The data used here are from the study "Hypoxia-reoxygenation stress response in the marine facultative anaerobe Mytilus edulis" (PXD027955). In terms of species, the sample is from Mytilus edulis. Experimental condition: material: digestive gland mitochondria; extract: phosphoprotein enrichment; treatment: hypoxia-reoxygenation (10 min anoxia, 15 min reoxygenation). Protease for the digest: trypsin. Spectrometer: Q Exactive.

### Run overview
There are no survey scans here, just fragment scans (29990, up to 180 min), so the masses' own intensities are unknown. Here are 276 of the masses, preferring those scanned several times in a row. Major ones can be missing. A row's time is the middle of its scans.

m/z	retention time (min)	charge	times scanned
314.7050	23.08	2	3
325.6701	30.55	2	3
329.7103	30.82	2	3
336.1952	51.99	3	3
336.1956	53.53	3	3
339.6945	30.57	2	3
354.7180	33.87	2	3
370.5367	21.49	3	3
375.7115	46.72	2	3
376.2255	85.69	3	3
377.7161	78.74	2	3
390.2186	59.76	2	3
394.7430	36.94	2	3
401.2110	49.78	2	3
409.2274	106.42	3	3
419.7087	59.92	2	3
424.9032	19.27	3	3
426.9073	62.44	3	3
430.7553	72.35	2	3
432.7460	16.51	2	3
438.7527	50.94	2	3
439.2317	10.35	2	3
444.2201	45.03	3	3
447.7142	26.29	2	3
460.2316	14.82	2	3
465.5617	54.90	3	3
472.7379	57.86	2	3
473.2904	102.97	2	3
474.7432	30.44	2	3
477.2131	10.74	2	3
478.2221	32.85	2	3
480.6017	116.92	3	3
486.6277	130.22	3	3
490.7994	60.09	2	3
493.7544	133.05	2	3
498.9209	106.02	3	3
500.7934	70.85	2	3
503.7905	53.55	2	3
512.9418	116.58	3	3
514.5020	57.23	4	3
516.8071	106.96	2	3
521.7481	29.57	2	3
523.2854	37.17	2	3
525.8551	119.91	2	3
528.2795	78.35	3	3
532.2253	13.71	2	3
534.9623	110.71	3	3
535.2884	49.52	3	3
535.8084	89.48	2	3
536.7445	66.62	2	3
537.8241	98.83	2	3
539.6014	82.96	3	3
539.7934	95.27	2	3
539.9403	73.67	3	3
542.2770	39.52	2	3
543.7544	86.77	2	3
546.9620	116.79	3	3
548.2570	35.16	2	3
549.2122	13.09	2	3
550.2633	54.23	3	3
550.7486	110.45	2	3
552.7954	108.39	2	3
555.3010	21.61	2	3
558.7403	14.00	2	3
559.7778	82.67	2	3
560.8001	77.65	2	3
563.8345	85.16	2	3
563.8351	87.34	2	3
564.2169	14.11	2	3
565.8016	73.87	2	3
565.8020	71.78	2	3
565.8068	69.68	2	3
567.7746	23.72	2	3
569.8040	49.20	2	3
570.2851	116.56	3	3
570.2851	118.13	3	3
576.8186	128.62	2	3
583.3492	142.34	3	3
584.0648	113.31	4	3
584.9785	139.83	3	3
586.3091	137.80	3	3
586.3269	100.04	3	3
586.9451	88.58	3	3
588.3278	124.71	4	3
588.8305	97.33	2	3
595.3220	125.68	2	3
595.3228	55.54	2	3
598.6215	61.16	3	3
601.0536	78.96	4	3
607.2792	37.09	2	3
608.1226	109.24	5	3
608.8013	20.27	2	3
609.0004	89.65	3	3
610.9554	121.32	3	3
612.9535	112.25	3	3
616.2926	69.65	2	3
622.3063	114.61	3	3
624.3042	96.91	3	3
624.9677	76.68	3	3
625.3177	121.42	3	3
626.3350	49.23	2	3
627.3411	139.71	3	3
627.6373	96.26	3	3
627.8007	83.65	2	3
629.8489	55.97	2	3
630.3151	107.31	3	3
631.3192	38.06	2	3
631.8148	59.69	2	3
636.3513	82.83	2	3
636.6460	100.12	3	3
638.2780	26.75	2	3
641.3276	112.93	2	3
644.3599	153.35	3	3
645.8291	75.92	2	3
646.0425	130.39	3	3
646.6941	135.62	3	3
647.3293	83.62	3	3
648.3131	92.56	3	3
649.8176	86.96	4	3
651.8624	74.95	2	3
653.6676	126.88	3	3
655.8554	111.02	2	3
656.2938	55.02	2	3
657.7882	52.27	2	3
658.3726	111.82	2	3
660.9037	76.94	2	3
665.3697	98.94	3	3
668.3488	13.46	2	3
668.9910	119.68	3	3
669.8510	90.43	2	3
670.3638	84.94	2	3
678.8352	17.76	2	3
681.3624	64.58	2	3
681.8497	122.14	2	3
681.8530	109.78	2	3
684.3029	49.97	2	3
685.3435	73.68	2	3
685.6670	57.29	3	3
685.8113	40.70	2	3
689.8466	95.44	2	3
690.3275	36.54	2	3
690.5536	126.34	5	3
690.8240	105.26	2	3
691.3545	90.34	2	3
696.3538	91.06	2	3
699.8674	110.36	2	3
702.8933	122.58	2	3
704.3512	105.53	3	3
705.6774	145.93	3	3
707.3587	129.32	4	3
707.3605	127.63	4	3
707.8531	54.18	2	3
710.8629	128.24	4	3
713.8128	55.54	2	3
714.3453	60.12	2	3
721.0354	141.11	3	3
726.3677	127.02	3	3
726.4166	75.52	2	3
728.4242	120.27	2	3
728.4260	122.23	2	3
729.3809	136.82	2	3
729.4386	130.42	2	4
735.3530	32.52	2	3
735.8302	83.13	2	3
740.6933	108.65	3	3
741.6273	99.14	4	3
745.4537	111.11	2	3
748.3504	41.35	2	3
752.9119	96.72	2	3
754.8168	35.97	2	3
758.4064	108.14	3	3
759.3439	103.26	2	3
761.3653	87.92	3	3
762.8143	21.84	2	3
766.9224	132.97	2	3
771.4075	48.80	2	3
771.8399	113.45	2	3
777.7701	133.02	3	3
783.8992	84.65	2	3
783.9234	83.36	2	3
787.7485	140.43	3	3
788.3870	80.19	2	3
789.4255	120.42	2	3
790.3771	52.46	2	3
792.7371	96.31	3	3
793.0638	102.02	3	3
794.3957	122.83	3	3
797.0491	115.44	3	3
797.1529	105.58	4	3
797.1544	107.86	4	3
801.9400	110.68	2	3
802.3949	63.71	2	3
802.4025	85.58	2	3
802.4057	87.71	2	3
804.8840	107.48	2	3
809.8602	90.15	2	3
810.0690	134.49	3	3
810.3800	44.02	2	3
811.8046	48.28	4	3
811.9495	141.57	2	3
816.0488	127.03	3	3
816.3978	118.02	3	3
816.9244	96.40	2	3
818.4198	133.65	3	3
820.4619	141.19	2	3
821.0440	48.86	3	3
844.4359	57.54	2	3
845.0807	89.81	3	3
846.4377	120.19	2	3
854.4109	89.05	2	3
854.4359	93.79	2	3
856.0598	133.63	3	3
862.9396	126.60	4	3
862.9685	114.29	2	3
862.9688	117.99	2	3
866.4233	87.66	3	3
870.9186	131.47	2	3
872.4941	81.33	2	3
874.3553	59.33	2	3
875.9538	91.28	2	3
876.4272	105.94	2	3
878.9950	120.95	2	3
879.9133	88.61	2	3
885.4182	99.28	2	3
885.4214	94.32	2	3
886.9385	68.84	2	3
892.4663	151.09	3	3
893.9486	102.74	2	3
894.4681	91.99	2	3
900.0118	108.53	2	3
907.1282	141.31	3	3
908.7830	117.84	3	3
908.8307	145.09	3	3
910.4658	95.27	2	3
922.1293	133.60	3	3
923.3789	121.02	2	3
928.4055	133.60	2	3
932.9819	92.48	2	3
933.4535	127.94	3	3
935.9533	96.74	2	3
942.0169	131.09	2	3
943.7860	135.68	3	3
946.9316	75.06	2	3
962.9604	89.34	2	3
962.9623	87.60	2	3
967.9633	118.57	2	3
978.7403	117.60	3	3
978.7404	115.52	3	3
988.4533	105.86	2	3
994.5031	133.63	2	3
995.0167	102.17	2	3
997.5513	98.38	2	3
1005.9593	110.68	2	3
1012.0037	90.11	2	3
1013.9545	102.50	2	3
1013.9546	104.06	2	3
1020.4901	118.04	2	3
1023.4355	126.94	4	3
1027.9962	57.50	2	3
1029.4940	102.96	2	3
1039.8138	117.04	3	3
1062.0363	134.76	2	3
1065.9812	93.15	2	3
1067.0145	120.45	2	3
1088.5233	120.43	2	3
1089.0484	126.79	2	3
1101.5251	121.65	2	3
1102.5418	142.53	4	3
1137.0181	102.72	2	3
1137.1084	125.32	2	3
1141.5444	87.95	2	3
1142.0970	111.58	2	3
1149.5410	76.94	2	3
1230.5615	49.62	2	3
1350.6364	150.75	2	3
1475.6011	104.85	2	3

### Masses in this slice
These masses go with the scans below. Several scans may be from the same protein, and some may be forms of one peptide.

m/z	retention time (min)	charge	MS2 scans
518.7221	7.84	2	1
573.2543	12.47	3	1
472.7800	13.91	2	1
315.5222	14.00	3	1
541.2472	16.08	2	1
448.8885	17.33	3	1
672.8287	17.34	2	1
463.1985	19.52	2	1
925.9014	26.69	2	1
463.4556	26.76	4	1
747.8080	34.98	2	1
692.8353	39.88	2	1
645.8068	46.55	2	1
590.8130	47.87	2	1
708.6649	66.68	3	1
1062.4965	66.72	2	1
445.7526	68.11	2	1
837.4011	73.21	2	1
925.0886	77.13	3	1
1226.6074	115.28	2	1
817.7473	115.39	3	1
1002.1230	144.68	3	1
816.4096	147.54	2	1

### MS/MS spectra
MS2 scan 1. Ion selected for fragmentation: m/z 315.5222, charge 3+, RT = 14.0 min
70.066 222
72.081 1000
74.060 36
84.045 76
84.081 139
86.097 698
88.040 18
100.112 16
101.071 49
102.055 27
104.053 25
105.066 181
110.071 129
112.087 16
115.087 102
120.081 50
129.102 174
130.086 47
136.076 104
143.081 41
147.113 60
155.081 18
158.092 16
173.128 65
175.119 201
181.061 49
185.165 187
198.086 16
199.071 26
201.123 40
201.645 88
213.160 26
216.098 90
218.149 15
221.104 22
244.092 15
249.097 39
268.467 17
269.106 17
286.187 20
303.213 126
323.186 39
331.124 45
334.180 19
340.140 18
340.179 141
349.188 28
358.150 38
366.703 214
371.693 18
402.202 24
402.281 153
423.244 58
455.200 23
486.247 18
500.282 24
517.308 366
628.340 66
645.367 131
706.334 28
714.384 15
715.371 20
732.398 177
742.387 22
Potential peptides:
1) VLSQDVKR 99%
Fragment ions: 175.119 = y1 +R; 303.213 = y2 +K; 402.281 = y3 +V; 201.645 = y3++; 517.308 = y4 +D; 645.367 = y5 +Q; 323.186 = y5++; 732.398 = y6 +S; 366.703 = y6++; 423.244 = y7++ +L; 213.160 = b2 +VL; 158.092 = y1-NH3; 286.187 = y2-NH3; 500.282 = y4-NH3; 628.340 = y5-NH3; 714.384 = y6-H2O; 715.371 = y6-NH3; 185.165 = a2; 173.128 = int(LS-CO); 198.086 = int(SQ-H2O); 201.123 = int(LS); 216.098 = int(SQ); 244.092 = int(QD); 331.124 = int(SQD); 72.081 = imm(V); 84.045 = imm(Q-NH3); 84.081 = imm(K-NH3); 86.097 = imm(L/I); 88.040 = imm(D); 101.071 = imm(Q); 112.087 = imm(R-NH3)

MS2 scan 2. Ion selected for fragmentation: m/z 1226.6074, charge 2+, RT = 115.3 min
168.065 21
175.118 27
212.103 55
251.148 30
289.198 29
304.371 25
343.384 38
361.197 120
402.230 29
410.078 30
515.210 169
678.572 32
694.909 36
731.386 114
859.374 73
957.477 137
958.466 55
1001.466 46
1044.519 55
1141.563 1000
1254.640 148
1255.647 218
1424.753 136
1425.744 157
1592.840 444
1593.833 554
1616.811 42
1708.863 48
Potential peptides:
1) VGTSPNSTDPAGLIPSPELQEWR with an M+1 precursor 85%
Fragment ions: 175.118 = y1 +R; 361.197 = y2 +W; 731.386 = y5 +LQE; 957.477 = y7 +PE; 1044.519 = y8 +S; 1141.563 = y9 +P; 1254.640 = y10 +I; 1424.753 = y12 +GL; 1592.840 = y14 +PA; 859.374 = b9; 212.103 = int(PN); 515.210 = int(PNSTD); 1255.647 = y10 iso1; 1593.833 = y14 iso1

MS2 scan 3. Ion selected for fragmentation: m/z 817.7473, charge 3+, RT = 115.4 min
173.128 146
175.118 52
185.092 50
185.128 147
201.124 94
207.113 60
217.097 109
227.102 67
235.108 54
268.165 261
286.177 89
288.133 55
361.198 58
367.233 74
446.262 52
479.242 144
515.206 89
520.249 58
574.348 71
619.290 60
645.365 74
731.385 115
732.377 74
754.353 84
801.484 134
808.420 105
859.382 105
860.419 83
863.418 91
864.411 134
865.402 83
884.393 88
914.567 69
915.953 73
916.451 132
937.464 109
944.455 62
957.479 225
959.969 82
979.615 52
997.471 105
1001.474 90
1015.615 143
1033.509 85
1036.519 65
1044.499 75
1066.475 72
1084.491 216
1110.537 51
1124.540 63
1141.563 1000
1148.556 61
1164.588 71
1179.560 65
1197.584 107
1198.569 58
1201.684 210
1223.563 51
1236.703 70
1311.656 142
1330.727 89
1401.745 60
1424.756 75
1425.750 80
Potential peptides:
1) VGTSPNSTDPAGLIPSPELQEWR 99%
Fragment ions: 175.118 = y1 +R; 361.198 = y2 +W; 731.385 = y5 +LQE; 860.419 = y6 +E; 957.479 = y7 +P; 479.242 = y7++; 1044.499 = y8 +S; 1141.563 = y9 +P; 1424.756 = y12 +GLI; 859.382 = b9; 1084.491 = b12 +PAG; 1197.584 = b13 +L; 1124.540 = y9-NH3; 1066.475 = b12-H2O; 1179.560 = b13-H2O; 515.206 = int(PNSTD); 1425.750 = y12 iso1

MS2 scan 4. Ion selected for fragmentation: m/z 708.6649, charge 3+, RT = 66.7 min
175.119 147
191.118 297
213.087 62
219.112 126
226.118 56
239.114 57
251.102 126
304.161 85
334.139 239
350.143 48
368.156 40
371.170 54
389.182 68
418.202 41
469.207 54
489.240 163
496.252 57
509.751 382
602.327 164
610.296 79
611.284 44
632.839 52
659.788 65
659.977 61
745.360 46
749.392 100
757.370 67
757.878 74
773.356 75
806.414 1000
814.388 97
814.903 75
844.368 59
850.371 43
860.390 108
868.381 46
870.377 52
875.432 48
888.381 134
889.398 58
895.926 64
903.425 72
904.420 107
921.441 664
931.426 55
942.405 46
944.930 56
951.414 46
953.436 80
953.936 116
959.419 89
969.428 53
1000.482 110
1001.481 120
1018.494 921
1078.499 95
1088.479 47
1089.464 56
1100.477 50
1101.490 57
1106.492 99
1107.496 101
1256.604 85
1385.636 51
Potential peptides:
1) FADYNKETHPN[Deamidated]GFLANER 99%
Fragment ions: 175.119 = y1 +R; 304.161 = y2 +E; 418.202 = y3 +N; 489.240 = y4 +A; 602.327 = y5 +L; 749.392 = y6 +F; 806.414 = y7 +G; 921.441 = y8 +N[Deamidated]; 1018.494 = y9 +P; 509.751 = y9++; 1256.604 = y11 +TH; 1385.636 = y12 +E; 757.370 = y13++ +K; 814.388 = y14++ +N; 895.926 = y15++ +Y; 953.436 = y16++ +D; 219.112 = b2 +FA; 334.139 = b3 +D; 868.381 = b7; 969.428 = b8 +T; 1106.492 = b9 +H; 659.788 = b11++ +PN[Deamidated]; 903.425 = y8-H2O; 904.420 = y8-NH3; 1000.482 = y9-H2O; 944.930 = y16-NH3++; 850.371 = b7-H2O; 951.414 = b8-H2O; 1088.479 = b9-H2O; 1089.464 = b9-NH3; 191.118 = a2; 1078.499 = a9; 213.087 = int(PN[Deamidated]); 239.114 = int(TH); 350.143 = int(HPN[Deamidated]); 368.156 = int(ETH); 496.252 = int(KETH); 757.878 = y13++ iso1; 953.936 = y16++ iso1; 1001.481 = y9-H2O iso1; 1107.496 = b9 iso1

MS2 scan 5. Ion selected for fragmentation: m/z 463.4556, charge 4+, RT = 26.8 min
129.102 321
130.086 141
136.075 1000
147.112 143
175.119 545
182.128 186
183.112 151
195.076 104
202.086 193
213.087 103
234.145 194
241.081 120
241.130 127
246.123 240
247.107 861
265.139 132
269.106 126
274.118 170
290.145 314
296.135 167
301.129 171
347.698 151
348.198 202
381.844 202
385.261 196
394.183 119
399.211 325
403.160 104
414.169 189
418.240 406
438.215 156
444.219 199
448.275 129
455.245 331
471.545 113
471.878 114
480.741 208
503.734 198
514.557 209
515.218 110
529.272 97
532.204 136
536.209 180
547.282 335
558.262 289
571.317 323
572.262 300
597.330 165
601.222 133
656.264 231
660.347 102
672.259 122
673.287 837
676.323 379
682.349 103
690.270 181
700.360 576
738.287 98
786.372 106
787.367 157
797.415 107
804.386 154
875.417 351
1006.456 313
Potential peptides:
1) QYEESAHMAQEEKDR 99%
Fragment ions: 175.119 = y1 +R; 290.145 = y2 +D; 418.240 = y3 +K; 547.282 = y4 +E; 676.323 = y5 +E; 804.386 = y6 +Q; 875.417 = y7 +A; 438.215 = y7++; 1006.456 = y8 +M; 503.734 = y8++; 572.262 = y9++ +H; 381.844 = y9+++; 529.272 = y4-H2O; 265.139 = y4-H2O++; 786.372 = y6-H2O; 394.183 = y6-NH3++; 274.118 = b2-H2O; 403.160 = b3-H2O; 532.204 = b4-H2O; 690.270 = b6-H2O; 414.169 = b7-H2O++; 269.106 = int(HM); 296.135 = int(SAH); 136.075 = imm(Y)

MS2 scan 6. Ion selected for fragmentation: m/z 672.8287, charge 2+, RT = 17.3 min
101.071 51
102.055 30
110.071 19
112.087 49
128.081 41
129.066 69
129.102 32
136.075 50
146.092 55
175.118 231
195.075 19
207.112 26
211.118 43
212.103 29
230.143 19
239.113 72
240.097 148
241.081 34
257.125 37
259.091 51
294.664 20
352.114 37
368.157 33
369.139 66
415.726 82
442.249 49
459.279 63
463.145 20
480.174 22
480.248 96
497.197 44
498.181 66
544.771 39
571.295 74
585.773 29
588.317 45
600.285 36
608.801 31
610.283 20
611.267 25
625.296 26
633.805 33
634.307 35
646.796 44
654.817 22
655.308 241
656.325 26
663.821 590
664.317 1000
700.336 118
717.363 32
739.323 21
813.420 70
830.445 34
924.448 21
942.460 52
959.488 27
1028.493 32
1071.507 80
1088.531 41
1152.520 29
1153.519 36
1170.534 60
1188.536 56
Potential peptides:
1) QQEELEEQRR 99%
Fragment ions: 175.118 = y1 +R; 459.279 = y3 +QR; 588.317 = y4 +E; 717.363 = y5 +E; 830.445 = y6 +L; 415.726 = y6++; 959.488 = y7 +E; 480.248 = y7++; 1088.531 = y8 +E; 544.771 = y8++; 608.801 = y9++ +Q; 257.125 = b2 +QQ; 1170.534 = b9; 585.773 = b9++; 442.249 = y3-NH3; 571.295 = y4-NH3; 700.336 = y5-NH3; 813.420 = y6-NH3; 942.460 = y7-NH3; 1071.507 = y8-NH3; 600.285 = y9-NH3++; 239.113 = b2-H2O; 240.097 = b2-NH3; 368.157 = b3-H2O; 369.139 = b3-NH3; 497.197 = b4-H2O; 498.181 = b4-NH3; 610.283 = b5-H2O; 611.267 = b5-NH3; 739.323 = b6-H2O; 1152.520 = b9-H2O; 1153.519 = b9-NH3; 101.071 = a1; 663.821 = p-H2O++; 664.317 = p-NH3++; 241.081 = int(EE-H2O); 259.091 = int(EE); 102.055 = imm(E); 112.087 = imm(R-NH3)

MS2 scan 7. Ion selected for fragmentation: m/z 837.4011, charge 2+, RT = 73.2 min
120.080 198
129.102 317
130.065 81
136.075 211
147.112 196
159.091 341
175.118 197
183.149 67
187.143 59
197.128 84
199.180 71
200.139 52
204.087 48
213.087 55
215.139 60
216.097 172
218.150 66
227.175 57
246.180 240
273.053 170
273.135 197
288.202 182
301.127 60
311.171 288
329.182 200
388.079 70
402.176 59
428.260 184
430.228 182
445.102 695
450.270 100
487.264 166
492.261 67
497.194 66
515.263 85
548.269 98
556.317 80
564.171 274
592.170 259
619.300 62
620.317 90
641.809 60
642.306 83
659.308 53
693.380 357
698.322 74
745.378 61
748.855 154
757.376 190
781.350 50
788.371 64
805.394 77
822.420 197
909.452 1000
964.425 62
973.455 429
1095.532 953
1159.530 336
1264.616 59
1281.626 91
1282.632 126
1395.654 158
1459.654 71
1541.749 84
Potential peptides:
1) ITNWWSEHQGM[Oxidation]LR 90%
Fragment ions: 175.118 = y1 +R; 288.202 = y2 +L; 492.261 = y4 +GM[Oxidation]; 620.317 = y5 +Q; 757.376 = y6 +H; 973.455 = y8 +SE; 1159.530 = y9 +W; 1459.654 = y11 +NW; 215.139 = b2 +IT; 329.182 = b3 +N; 515.263 = b4 +W; 788.371 = b6 +WS; 428.260 = y4-CH4SO; 556.317 = y5-CH4SO; 693.380 = y6-CH4SO; 822.420 = y7-CH4SO; 909.452 = y8-CH4SO; 1095.532 = y9-CH4SO; 1395.654 = y11-CH4SO; 197.128 = b2-H2O; 311.171 = b3-H2O; 187.143 = a2; 487.264 = a4; 805.394 = p-CH4SO++; 402.176 = int(TNW); 159.091 = imm(W)

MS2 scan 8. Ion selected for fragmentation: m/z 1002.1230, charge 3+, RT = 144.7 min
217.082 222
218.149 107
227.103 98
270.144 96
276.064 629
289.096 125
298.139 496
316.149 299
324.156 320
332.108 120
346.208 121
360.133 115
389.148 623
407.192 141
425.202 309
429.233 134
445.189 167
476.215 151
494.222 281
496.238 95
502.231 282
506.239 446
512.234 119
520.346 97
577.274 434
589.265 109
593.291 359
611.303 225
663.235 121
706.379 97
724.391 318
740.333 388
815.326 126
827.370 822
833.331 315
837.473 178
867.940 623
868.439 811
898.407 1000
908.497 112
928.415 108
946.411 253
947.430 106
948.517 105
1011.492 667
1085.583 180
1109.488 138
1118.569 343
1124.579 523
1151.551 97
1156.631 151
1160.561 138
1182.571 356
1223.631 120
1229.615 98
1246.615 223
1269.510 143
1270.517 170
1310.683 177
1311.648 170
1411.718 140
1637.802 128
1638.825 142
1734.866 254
Potential peptides:
1) DC[Carbamidomethyl]ILSDEIYC[Carbamidomethyl]PPETSVLLASYAC[Carbamidomethyl]QAK with an M+1 precursor 90%
Fragment ions: 218.149 = y2 +AK; 346.208 = y3 +Q; 506.239 = y4 +C[Carbamidomethyl]; 577.274 = y5 +A; 740.333 = y6 +Y; 827.370 = y7 +S; 898.407 = y8 +A; 1011.492 = y9 +L; 1124.579 = y10 +L; 1223.631 = y11 +V; 1310.683 = y12 +S; 1411.718 = y13 +T; 1637.802 = y15 +PE; 1734.866 = y16 +P; 867.940 = y16++; 276.064 = b2 +DC[Carbamidomethyl]; 389.148 = b3 +I; 502.231 = b4 +L; 589.265 = b5 +S; 833.331 = b7 +DE; 946.411 = b8 +I; 1109.488 = b9 +Y; 1269.510 = b10 +C[Carbamidomethyl]; 815.326 = b7-H2O; 928.415 = b8-H2O; 227.103 = int(PE); 289.096 = int(C[Carbamidomethyl]Q); 298.139 = int(LSD-H2O); 316.149 = int(LSD); 324.156 = int(PPE); 332.108 = int(SDE); 360.133 = int(AC[Carbamidomethyl]Q); 425.202 = int(PPET); 429.233 = int(ILSD); 445.189 = int(LSDE); 512.234 = int(PPETS); 611.303 = int(PPETSV); 868.439 = y16++ iso1; 1270.517 = b10 iso1

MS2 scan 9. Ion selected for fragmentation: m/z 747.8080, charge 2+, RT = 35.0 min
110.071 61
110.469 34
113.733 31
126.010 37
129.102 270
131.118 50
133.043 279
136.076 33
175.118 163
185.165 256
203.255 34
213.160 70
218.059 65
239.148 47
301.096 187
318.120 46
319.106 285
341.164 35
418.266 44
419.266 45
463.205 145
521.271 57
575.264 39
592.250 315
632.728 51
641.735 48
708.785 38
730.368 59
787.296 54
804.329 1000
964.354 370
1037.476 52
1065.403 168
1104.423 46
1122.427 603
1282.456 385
Potential peptides:
1) VLC[Carbamidomethyl]GTC[Carbamidomethyl]PDEQC[Carbamidomethyl]R 99%
Fragment ions: 175.118 = y1 +R; 463.205 = y3 +QC[Carbamidomethyl]; 592.250 = y4 +E; 804.329 = y6 +PD; 964.354 = y7 +C[Carbamidomethyl]; 1065.403 = y8 +T; 1122.427 = y9 +G; 1282.456 = y10 +C[Carbamidomethyl]; 641.735 = y10++; 213.160 = b2 +VL; 318.120 = y2-NH3; 787.296 = y6-NH3; 1104.423 = y9-H2O; 632.728 = y10-H2O++; 185.165 = a2; 218.059 = int(C[Carbamidomethyl]G); 301.096 = int(C[Carbamidomethyl]GT-H2O); 319.106 = int(C[Carbamidomethyl]GT); 133.043 = imm(C(cam))

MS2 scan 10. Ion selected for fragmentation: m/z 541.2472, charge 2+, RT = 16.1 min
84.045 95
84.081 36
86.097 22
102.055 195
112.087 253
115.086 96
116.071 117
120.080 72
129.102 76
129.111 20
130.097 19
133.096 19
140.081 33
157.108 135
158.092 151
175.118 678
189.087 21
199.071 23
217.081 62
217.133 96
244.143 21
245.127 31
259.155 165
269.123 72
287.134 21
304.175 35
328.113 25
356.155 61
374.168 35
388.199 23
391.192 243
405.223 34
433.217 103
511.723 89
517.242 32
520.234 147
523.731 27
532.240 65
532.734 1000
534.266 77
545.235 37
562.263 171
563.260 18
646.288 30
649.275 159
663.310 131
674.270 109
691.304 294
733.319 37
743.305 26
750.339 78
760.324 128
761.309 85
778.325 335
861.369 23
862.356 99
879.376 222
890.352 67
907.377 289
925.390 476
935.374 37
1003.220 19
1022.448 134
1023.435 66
Potential peptides:
1) RFEEESER 99%
Fragment ions: 175.118 = y1 +R; 391.192 = y3 +SE; 520.234 = y4 +E; 649.275 = y5 +E; 925.390 = y7 +FE; 304.175 = b2 +RF; 433.217 = b3 +E; 562.263 = b4 +E; 691.304 = b5 +E; 907.377 = b7 +SE; 157.108 = y1-H2O; 158.092 = y1-NH3; 287.134 = y2-NH3; 374.168 = y3-NH3; 545.235 = b4-NH3; 674.270 = b5-NH3; 760.324 = b6-H2O; 761.309 = b6-NH3; 890.352 = b7-NH3; 129.111 = a1; 405.223 = a3; 534.266 = a4; 663.310 = a5; 879.376 = a7; 532.240 = p-H2O++; 532.734 = p-NH3++; 189.087 = int(ES-CO); 199.071 = int(ES-H2O); 217.081 = int(ES); 84.045 = imm(E-H2O); 102.055 = imm(E); 112.087 = imm(R-NH3); 120.080 = imm(F)

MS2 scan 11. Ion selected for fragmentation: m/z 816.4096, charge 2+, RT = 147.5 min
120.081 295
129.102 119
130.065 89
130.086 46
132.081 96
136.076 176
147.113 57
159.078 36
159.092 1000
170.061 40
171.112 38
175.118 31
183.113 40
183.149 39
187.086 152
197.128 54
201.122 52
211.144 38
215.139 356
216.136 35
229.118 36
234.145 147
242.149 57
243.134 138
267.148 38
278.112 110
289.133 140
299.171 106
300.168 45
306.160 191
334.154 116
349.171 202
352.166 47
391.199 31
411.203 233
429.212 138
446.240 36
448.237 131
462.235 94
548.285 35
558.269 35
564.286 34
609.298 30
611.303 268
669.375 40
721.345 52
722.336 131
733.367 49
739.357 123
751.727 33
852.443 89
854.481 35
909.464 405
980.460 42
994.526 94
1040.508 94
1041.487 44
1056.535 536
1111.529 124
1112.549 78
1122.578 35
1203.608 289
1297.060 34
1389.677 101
Potential peptides:
1) EIWFFGLQYVDSK 99%
Fragment ions: 147.113 = y1 +K; 234.145 = y2 +S; 349.171 = y3 +D; 448.237 = y4 +V; 611.303 = y5 +Y; 739.357 = y6 +Q; 852.443 = y7 +L; 909.464 = y8 +G; 1056.535 = y9 +F; 1203.608 = y10 +F; 1389.677 = y11 +W; 243.134 = b2 +EI; 429.212 = b3 +W; 129.102 = y1-H2O; 130.086 = y1-NH3; 216.136 = y2-H2O; 721.345 = y6-H2O; 722.336 = y6-NH3; 411.203 = b3-H2O; 558.269 = b4-H2O; 215.139 = a2; 171.112 = int(GL); 242.149 = int(LQ); 299.171 = int(GLQ); 300.168 = int(IW); 306.160 = int(WF-CO); 334.154 = int(WF); 352.166 = int(FFG); 391.199 = int(QYV); 446.240 = int(FGLQ); 462.235 = int(GLQY); 120.081 = imm(F); 136.076 = imm(Y); 159.092 = imm(W)

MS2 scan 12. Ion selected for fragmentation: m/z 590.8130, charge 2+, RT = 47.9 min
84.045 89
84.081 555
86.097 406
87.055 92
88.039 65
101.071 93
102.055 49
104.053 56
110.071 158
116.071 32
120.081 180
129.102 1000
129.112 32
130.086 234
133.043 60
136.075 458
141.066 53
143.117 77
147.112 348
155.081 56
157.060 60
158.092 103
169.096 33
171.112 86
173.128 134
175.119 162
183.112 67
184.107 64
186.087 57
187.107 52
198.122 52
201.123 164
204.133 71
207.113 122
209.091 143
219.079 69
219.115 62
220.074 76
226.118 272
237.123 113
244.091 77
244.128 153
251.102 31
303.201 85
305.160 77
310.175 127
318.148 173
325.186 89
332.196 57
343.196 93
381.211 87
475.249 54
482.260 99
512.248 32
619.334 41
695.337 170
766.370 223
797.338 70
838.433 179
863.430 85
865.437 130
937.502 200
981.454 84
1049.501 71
Potential peptides:
1) DKVDQLTAYK 99%
Fragment ions: 147.112 = y1 +K; 310.175 = y2 +Y; 381.211 = y3 +A; 482.260 = y4 +T; 838.433 = y7 +DQL; 937.502 = y8 +V; 244.128 = b2 +DK; 343.196 = b3 +V; 129.102 = y1-H2O; 130.086 = y1-NH3; 226.118 = b2-H2O; 325.186 = b3-H2O; 88.039 = a1; 84.045 = imm(Q-NH3); 84.081 = imm(K-NH3); 86.097 = imm(L/I); 101.071 = imm(Q); 136.075 = imm(Y)

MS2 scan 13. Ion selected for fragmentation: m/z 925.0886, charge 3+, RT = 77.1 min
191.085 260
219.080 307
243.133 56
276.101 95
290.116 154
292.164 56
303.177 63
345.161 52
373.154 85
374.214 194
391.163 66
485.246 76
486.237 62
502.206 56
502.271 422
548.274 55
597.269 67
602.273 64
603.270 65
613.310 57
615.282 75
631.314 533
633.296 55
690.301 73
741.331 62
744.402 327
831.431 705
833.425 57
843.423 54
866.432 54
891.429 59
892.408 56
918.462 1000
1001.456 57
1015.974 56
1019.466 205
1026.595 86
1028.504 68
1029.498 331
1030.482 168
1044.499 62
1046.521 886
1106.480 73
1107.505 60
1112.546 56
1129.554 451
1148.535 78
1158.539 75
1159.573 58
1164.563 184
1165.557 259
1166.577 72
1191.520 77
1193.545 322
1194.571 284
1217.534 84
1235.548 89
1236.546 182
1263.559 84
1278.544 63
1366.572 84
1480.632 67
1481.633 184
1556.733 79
Potential peptides:
1) SMATLEEKESEMNVM[Oxidation]QSSLEQAQR with an M+1 precursor 98%
Fragment ions: 303.177 = y2 +QR; 374.214 = y3 +A; 502.271 = y4 +Q; 631.314 = y5 +E; 744.402 = y6 +L; 831.431 = y7 +S; 918.462 = y8 +S; 1046.521 = y9 +Q; 1193.545 = y10 +M[Oxidation]; 219.080 = b2 +SM; 290.116 = b3 +A; 391.163 = b4 +T; 633.296 = b6 +LE; 1019.466 = b9 +EKE; 1235.548 = b11 +SE; 1366.572 = b12 +M; 1480.632 = b13 +N; 485.246 = y4-NH3; 613.310 = y5-H2O; 1028.504 = y9-H2O; 1029.498 = y9-NH3; 1129.554 = y10-CH4SO; 373.154 = b4-H2O; 486.237 = b5-H2O; 615.282 = b6-H2O; 1001.456 = b9-H2O; 1217.534 = b11-H2O; 1191.520 = b21-NH3++; 191.085 = a2; 243.133 = int(LE); 276.101 = int(M[Oxidation]Q); 345.161 = int(MNV); 1236.546 = b11 iso1; 1481.633 = b13 iso1

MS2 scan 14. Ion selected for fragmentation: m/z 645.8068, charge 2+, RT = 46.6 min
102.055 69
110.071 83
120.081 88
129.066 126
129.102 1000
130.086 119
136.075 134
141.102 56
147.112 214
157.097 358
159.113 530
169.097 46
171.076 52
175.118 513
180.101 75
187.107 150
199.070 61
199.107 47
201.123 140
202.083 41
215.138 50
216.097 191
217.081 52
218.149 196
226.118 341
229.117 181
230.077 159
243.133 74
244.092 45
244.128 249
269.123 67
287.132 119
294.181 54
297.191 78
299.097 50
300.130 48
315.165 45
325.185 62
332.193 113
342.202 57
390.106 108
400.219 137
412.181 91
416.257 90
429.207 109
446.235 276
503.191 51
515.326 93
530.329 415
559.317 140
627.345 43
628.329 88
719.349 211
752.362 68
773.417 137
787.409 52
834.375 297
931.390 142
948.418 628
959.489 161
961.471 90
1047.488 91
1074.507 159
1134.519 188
Potential peptides:
1) GVSVNDC[Carbamidomethyl]INNAK 99%
Fragment ions: 147.112 = y1 +K; 218.149 = y2 +A; 332.193 = y3 +N; 446.235 = y4 +N; 559.317 = y5 +I; 719.349 = y6 +C[Carbamidomethyl]; 834.375 = y7 +D; 948.418 = y8 +N; 1047.488 = y9 +V; 1134.519 = y10 +S; 157.097 = b2 +GV; 244.128 = b3 +S; 130.086 = y1-NH3; 201.123 = y2-NH3; 315.165 = y3-NH3; 429.207 = y4-NH3; 931.390 = y8-NH3; 226.118 = b3-H2O; 325.185 = b4-H2O; 129.102 = a2; 159.113 = int(VS-CO); 169.097 = int(VS-H2O); 187.107 = int(VS); 202.083 = int(ND-CO); 230.077 = int(ND); 300.130 = int(NNA); 390.106 = int(NDC[Carbamidomethyl]); 400.219 = int(VSVN); 503.191 = int(NDC[Carbamidomethyl]I)

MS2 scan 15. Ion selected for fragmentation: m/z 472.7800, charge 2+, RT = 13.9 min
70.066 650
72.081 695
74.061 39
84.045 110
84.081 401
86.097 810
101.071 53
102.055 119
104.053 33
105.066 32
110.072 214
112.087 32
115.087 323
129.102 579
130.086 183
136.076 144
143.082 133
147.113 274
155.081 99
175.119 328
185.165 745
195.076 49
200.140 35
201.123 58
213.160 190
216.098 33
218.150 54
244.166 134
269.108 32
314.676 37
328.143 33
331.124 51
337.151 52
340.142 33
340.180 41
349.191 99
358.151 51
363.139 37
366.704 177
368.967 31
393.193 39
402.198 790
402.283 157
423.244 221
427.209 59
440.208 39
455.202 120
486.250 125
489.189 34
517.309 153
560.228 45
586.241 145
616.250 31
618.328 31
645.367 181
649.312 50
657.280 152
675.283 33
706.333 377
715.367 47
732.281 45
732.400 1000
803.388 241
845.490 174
The same neutral mass as scan 1, at another charge and at about the same time. The peaks in common include that scan's b2, y1, y3, y4, y5, y6, y6++ and y7++.
Potential peptides:
1) VLSQDVKR 99%
Fragment ions: 175.119 = y1 +R; 402.283 = y3 +VK; 517.309 = y4 +D; 645.367 = y5 +Q; 732.400 = y6 +S; 366.704 = y6++; 845.490 = y7 +L; 423.244 = y7++; 213.160 = b2 +VL; 314.676 = y5-NH3++; 715.367 = y6-NH3; 185.165 = a2; 201.123 = int(LS); 216.098 = int(SQ); 331.124 = int(SQD); 72.081 = imm(V); 84.045 = imm(Q-NH3); 84.081 = imm(K-NH3); 86.097 = imm(L/I); 101.071 = imm(Q); 112.087 = imm(R-NH3)
Another precursor seems to contribute: AAPGYHMAK, charge 2, m/z 473.23; its peaks: 143.082 = b2; 147.113 = y1; 218.150 = y2; 349.191 = y3; 486.250 = y4; 649.312 = y5; 706.333 = y6; 803.388 = y7

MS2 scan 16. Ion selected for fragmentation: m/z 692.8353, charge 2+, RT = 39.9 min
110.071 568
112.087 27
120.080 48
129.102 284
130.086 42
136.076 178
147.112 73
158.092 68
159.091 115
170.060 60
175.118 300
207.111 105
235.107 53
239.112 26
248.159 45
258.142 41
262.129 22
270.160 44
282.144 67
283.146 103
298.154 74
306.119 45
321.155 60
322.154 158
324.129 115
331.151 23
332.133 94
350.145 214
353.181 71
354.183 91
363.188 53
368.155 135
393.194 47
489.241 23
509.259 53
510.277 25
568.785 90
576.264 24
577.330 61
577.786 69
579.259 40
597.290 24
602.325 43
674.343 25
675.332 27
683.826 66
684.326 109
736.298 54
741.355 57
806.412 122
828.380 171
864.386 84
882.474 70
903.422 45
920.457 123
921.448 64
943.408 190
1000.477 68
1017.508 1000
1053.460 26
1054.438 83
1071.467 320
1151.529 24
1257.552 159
Against scan 4, the neutral mass is about 739.32 Da lighter. The peaks in common include scan 4's y1, y4, y5 and y7.
Potential peptides:
1) ETHPNGFLANER 99%
Fragment ions: 175.118 = y1 +R; 489.241 = y4 +ANE; 602.325 = y5 +L; 806.412 = y7 +GF; 920.457 = y8 +N; 1017.508 = y9 +P; 509.259 = y9++; 577.786 = y10++ +H; 368.155 = b3 +ETH; 158.092 = y1-NH3; 903.422 = y8-NH3; 1000.477 = y9-NH3; 568.785 = y10-H2O++; 350.145 = b3-H2O; 683.826 = p-H2O++; 684.326 = p-NH3++; 239.112 = int(TH); 110.071 = imm(H); 112.087 = imm(R-NH3); 120.080 = imm(F)

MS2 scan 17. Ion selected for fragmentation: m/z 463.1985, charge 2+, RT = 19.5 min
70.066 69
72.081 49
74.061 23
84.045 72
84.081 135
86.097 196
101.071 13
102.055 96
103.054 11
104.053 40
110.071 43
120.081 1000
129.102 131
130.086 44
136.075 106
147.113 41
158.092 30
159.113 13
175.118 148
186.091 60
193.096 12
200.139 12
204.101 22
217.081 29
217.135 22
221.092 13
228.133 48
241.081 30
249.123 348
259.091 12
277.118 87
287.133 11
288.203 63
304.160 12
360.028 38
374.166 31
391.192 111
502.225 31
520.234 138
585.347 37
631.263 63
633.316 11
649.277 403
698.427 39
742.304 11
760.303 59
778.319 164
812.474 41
Relative to scan 10, this peptide measures about 156.10 Da lighter. Shared peaks include that scan's y1, y3, y4 and y5. Shifted by that mass: that scan's b3 to 277.118 (b2 here).
Potential peptides:
1) FEEESER 99%
Fragment ions: 175.118 = y1 +R; 304.160 = y2 +E; 391.192 = y3 +S; 520.234 = y4 +E; 649.277 = y5 +E; 778.319 = y6 +E; 277.118 = b2 +FE; 158.092 = y1-NH3; 287.133 = y2-NH3; 374.166 = y3-NH3; 502.225 = y4-H2O; 631.263 = y5-H2O; 760.303 = y6-H2O; 249.123 = a2; 217.081 = int(ES); 241.081 = int(EE-H2O); 259.091 = int(EE); 84.045 = imm(E-H2O); 102.055 = imm(E); 120.081 = imm(F)

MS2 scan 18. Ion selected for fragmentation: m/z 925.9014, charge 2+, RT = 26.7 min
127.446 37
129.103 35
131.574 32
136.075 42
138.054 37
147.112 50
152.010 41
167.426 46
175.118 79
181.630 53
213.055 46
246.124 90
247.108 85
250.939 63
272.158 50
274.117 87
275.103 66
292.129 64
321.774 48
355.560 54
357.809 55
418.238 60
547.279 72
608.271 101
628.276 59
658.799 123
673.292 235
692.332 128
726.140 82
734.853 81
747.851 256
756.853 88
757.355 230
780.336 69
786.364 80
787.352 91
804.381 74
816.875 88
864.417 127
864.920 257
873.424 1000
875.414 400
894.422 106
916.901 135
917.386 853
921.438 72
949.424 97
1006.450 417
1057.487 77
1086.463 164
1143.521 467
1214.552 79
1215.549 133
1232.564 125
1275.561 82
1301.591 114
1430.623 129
The same neutral mass as scan 5, in a different charge state and at about the same time. Shared peaks include scan 5's y1, y3, y4, y6, y7 and y8.
Potential peptides:
1) QYEESAHMAQEEKDR 99%
Fragment ions: 175.118 = y1 +R; 418.238 = y3 +KD; 547.279 = y4 +E; 804.381 = y6 +QE; 875.414 = y7 +A; 1006.450 = y8 +M; 1143.521 = y9 +H; 1214.552 = y10 +A; 1301.591 = y11 +S; 1430.623 = y12 +E; 780.336 = y13++ +E; 292.129 = b2 +QY; 786.364 = y6-H2O; 787.352 = y6-NH3; 274.117 = b2-H2O; 275.103 = b2-NH3; 916.901 = p-H2O++; 917.386 = p-NH3++; 136.075 = imm(Y)

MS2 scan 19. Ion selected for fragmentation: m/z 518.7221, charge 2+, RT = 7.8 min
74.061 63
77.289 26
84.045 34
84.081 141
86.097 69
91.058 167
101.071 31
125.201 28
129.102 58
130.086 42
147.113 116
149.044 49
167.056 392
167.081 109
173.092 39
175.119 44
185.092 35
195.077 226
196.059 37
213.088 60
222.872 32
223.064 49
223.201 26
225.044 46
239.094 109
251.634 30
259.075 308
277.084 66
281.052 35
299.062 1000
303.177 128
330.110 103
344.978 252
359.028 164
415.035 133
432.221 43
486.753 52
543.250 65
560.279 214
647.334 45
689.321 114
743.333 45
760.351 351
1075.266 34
Potential peptides:
1) EM[Oxidation]AEQEQR 99%
Fragment ions: 175.119 = y1 +R; 303.177 = y2 +Q; 432.221 = y3 +E; 560.279 = y4 +Q; 689.321 = y5 +E; 760.351 = y6 +A; 277.084 = b2 +EM[Oxidation]; 543.250 = y4-NH3; 743.333 = y6-NH3; 213.088 = b2-CH4SO; 259.075 = b2-H2O; 330.110 = b3-H2O; 84.045 = imm(E-H2O); 101.071 = imm(Q)

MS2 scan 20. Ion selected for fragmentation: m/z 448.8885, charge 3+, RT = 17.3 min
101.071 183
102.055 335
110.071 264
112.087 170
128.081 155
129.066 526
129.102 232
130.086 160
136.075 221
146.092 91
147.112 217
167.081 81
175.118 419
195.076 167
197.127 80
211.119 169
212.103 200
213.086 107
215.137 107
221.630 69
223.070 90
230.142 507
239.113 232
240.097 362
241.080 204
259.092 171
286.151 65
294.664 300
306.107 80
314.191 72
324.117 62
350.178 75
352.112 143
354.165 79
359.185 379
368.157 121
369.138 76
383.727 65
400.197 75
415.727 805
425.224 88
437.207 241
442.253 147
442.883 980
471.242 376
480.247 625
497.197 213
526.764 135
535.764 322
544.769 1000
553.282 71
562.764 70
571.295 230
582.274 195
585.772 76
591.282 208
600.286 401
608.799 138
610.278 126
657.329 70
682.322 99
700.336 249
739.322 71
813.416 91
The same neutral mass as scan 6, at another charge and at about the same time. Shared peaks include scan 6's b9++, y1, y6++, y7++, y8++ and y9++.
Potential peptides:
1) QQEELEEQRR 99%
Fragment ions: 175.118 = y1 +R; 230.142 = y3++ +QR; 294.664 = y4++ +E; 359.185 = y5++ +E; 415.727 = y6++ +L; 480.247 = y7++ +E; 544.769 = y8++ +E; 608.799 = y9++ +Q; 585.772 = b9++; 314.191 = y2-NH3; 442.253 = y3-NH3; 221.630 = y3-NH3++; 571.295 = y4-NH3; 286.151 = y4-NH3++; 700.336 = y5-NH3; 350.178 = y5-H2O++; 813.416 = y6-NH3; 471.242 = y7-H2O++; 535.764 = y8-H2O++; 600.286 = y9-NH3++; 239.113 = b2-H2O; 240.097 = b2-NH3; 368.157 = b3-H2O; 369.138 = b3-NH3; 497.197 = b4-H2O; 610.278 = b5-H2O; 739.322 = b6-H2O; 101.071 = a1; 442.883 = p-H2O+++; 241.080 = int(EE-H2O); 259.092 = int(EE); 102.055 = imm(E); 112.087 = imm(R-NH3)

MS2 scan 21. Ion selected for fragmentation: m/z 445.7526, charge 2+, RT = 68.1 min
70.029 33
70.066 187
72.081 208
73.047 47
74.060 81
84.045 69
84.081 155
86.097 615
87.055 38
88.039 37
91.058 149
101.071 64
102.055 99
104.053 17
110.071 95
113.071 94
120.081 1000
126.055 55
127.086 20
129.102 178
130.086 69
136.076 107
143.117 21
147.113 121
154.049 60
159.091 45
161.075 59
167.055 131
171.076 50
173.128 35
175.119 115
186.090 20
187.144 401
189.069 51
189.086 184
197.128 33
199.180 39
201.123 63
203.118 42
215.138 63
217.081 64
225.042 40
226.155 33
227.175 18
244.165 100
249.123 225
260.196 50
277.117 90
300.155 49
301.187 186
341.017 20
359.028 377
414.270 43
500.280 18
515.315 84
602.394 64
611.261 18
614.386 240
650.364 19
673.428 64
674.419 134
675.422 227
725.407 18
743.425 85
Potential peptides:
1) FEVTIGPK 99%
Fragment ions: 147.113 = y1 +K; 244.165 = y2 +P; 301.187 = y3 +G; 414.270 = y4 +I; 515.315 = y5 +T; 614.386 = y6 +V; 743.425 = y7 +E; 277.117 = b2 +FE; 129.102 = y1-H2O; 130.086 = y1-NH3; 226.155 = y2-H2O; 249.123 = a2; 173.128 = int(VT-CO); 187.144 = int(TI-CO); 197.128 = int(TI-H2O); 201.123 = int(VT); 215.138 = int(TI); 70.066 = imm(P); 72.081 = imm(V); 74.060 = imm(T); 84.045 = imm(E-H2O); 84.081 = imm(K-NH3); 86.097 = imm(L/I); 102.055 = imm(E); 120.081 = imm(F)

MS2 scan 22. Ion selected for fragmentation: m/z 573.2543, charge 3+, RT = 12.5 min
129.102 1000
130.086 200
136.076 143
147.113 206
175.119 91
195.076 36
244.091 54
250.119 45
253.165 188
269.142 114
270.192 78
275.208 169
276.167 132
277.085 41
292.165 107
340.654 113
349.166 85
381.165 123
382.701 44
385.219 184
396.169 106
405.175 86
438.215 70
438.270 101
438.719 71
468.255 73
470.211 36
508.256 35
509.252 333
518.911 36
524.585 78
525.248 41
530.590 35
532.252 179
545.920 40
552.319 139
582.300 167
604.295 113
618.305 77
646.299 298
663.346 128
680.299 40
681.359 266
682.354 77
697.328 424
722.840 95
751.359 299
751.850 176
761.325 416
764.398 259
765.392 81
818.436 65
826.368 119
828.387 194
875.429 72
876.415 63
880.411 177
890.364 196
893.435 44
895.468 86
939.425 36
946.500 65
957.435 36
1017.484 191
Potential peptides:
1) LRDM[Oxidation]NDEM[Oxidation]ENYKK 99%
Fragment ions: 147.113 = y1 +K; 275.208 = y2 +K; 438.270 = y3 +Y; 552.319 = y4 +N; 681.359 = y5 +E; 828.387 = y6 +M[Oxidation]; 957.435 = y7 +E; 270.192 = b2 +LR; 385.219 = b3 +D; 532.252 = b4 +M[Oxidation]; 646.299 = b5 +N; 761.325 = b6 +D; 381.165 = b6++; 890.364 = b7 +E; 129.102 = y1-H2O; 130.086 = y1-NH3; 663.346 = y5-H2O; 764.398 = y6-CH4SO; 893.435 = y7-CH4SO; 939.425 = y7-H2O; 470.211 = y7-H2O++; 253.165 = b2-NH3; 468.255 = b4-CH4SO; 582.300 = b5-CH4SO; 697.328 = b6-CH4SO; 826.368 = b7-CH4SO; 618.305 = a5; 136.076 = imm(Y)

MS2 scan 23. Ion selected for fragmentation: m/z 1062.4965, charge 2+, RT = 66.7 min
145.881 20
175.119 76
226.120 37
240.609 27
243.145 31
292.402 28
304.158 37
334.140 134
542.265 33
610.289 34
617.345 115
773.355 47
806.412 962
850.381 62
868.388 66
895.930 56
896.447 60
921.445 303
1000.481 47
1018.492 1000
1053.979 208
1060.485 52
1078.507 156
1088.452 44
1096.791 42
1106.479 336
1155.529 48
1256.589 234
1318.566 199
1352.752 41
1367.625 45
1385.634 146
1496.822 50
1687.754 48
Same neutral mass as scan 4, at another charge and at about the same time. Shared peaks include scan 4's y1, y2, y7, y8, y9, y11, y12 and y15++.
Potential peptides:
1) FADYNKETHPN[Deamidated]GFLANER 90%
Fragment ions: 175.119 = y1 +R; 304.158 = y2 +E; 806.412 = y7; 921.445 = y8 +N[Deamidated]; 1018.492 = y9 +P; 1256.589 = y11 +TH; 1385.634 = y12 +E; 895.930 = y15++ +YNK; 334.140 = b3 +FAD; 868.388 = b7; 1106.479 = b9 +TH; 1318.566 = b11 +PN[Deamidated]; 1000.481 = y9-H2O; 1367.625 = y12-H2O; 850.381 = b7-H2O; 1053.979 = p-NH3++; 243.145 = int(NK)

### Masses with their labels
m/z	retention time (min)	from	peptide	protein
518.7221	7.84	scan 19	EM[Oxidation]AEQEQR	RDX (A0A8S3T3C9)
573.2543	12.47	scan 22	LRDM[Oxidation]NDEM[Oxidation]ENYKK	RDX (A0A8S3T3C9)
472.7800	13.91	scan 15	VLSQDVKR	RDX (A0A8S3T3C9)
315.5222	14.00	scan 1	VLSQDVKR	RDX (A0A8S3T3C9)
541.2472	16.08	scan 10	RFEEESER	RDX (A0A8S3T3C9)
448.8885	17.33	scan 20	QQEELEEQRR	RDX (A0A8S3T3C9)
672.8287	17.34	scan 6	QQEELEEQRR	RDX (A0A8S3T3C9)
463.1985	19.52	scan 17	FEEESER	RDX (A0A8S3T3C9)
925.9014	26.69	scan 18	QYEESAHMAQEEKDR	RDX (A0A8S3T3C9)
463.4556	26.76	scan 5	QYEESAHMAQEEKDR	RDX (A0A8S3T3C9)
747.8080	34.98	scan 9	VLC[Carbamidomethyl]GTC[Carbamidomethyl]PDEQC[Carbamidomethyl]R	ubiquitinyl hydrolase 1 (A0A8S3USM6)
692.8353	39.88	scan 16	ETHPNGFLANER	RDX (A0A8S3T3C9)
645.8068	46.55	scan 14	GVSVNDC[Carbamidomethyl]INNAK	Protoporphyrinogen oxidase (A0A8S3RGI0)
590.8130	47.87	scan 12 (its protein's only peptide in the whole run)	DKVDQLTAYK	WH1 domain-containing protein (A0A8S3SFY1) (rests on one peptide)
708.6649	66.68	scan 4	FADYNKETHPN[Deamidated]GFLANER	RDX (A0A8S3T3C9)
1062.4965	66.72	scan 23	FADYNKETHPN[Deamidated]GFLANER	RDX (A0A8S3T3C9)
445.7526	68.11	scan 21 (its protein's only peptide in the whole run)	FEVTIGPK	AP3M (A0A8S3T960) (rests on one peptide)
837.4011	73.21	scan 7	ITNWWSEHQGM[Oxidation]LR	RDX (A0A8S3T3C9)
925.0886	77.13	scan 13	SMATLEEKESEMNVM[Oxidation]QSSLEQAQR with an M+1 precursor	RDX (A0A8S3T3C9)
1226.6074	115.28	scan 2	VGTSPNSTDPAGLIPSPELQEWR with an M+1 precursor	Glutathione synthetase (A0A8S3QSP1)
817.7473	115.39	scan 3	VGTSPNSTDPAGLIPSPELQEWR	Glutathione synthetase (A0A8S3QSP1)
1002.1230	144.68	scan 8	DC[Carbamidomethyl]ILSDEIYC[Carbamidomethyl]PPETSVLLASYAC[Carbamidomethyl]QAK with an M+1 precursor	RDX (A0A8S3T3C9)
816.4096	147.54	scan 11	EIWFFGLQYVDSK	RDX (A0A8S3T3C9)

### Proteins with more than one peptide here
- Scans 1, 4, 5, 6, 7, 8, 10, 11, 13, 15, 16, 17, 18, 19, 20, 22 and 23: 13 peptides of RDX (MEDL_36806, A0A8S3T3C9). These scans cover residues 41-53, 65-72, 108-151, 172-184, 346-353, 357-387, 395-409 and 424-447 of its 605 residues.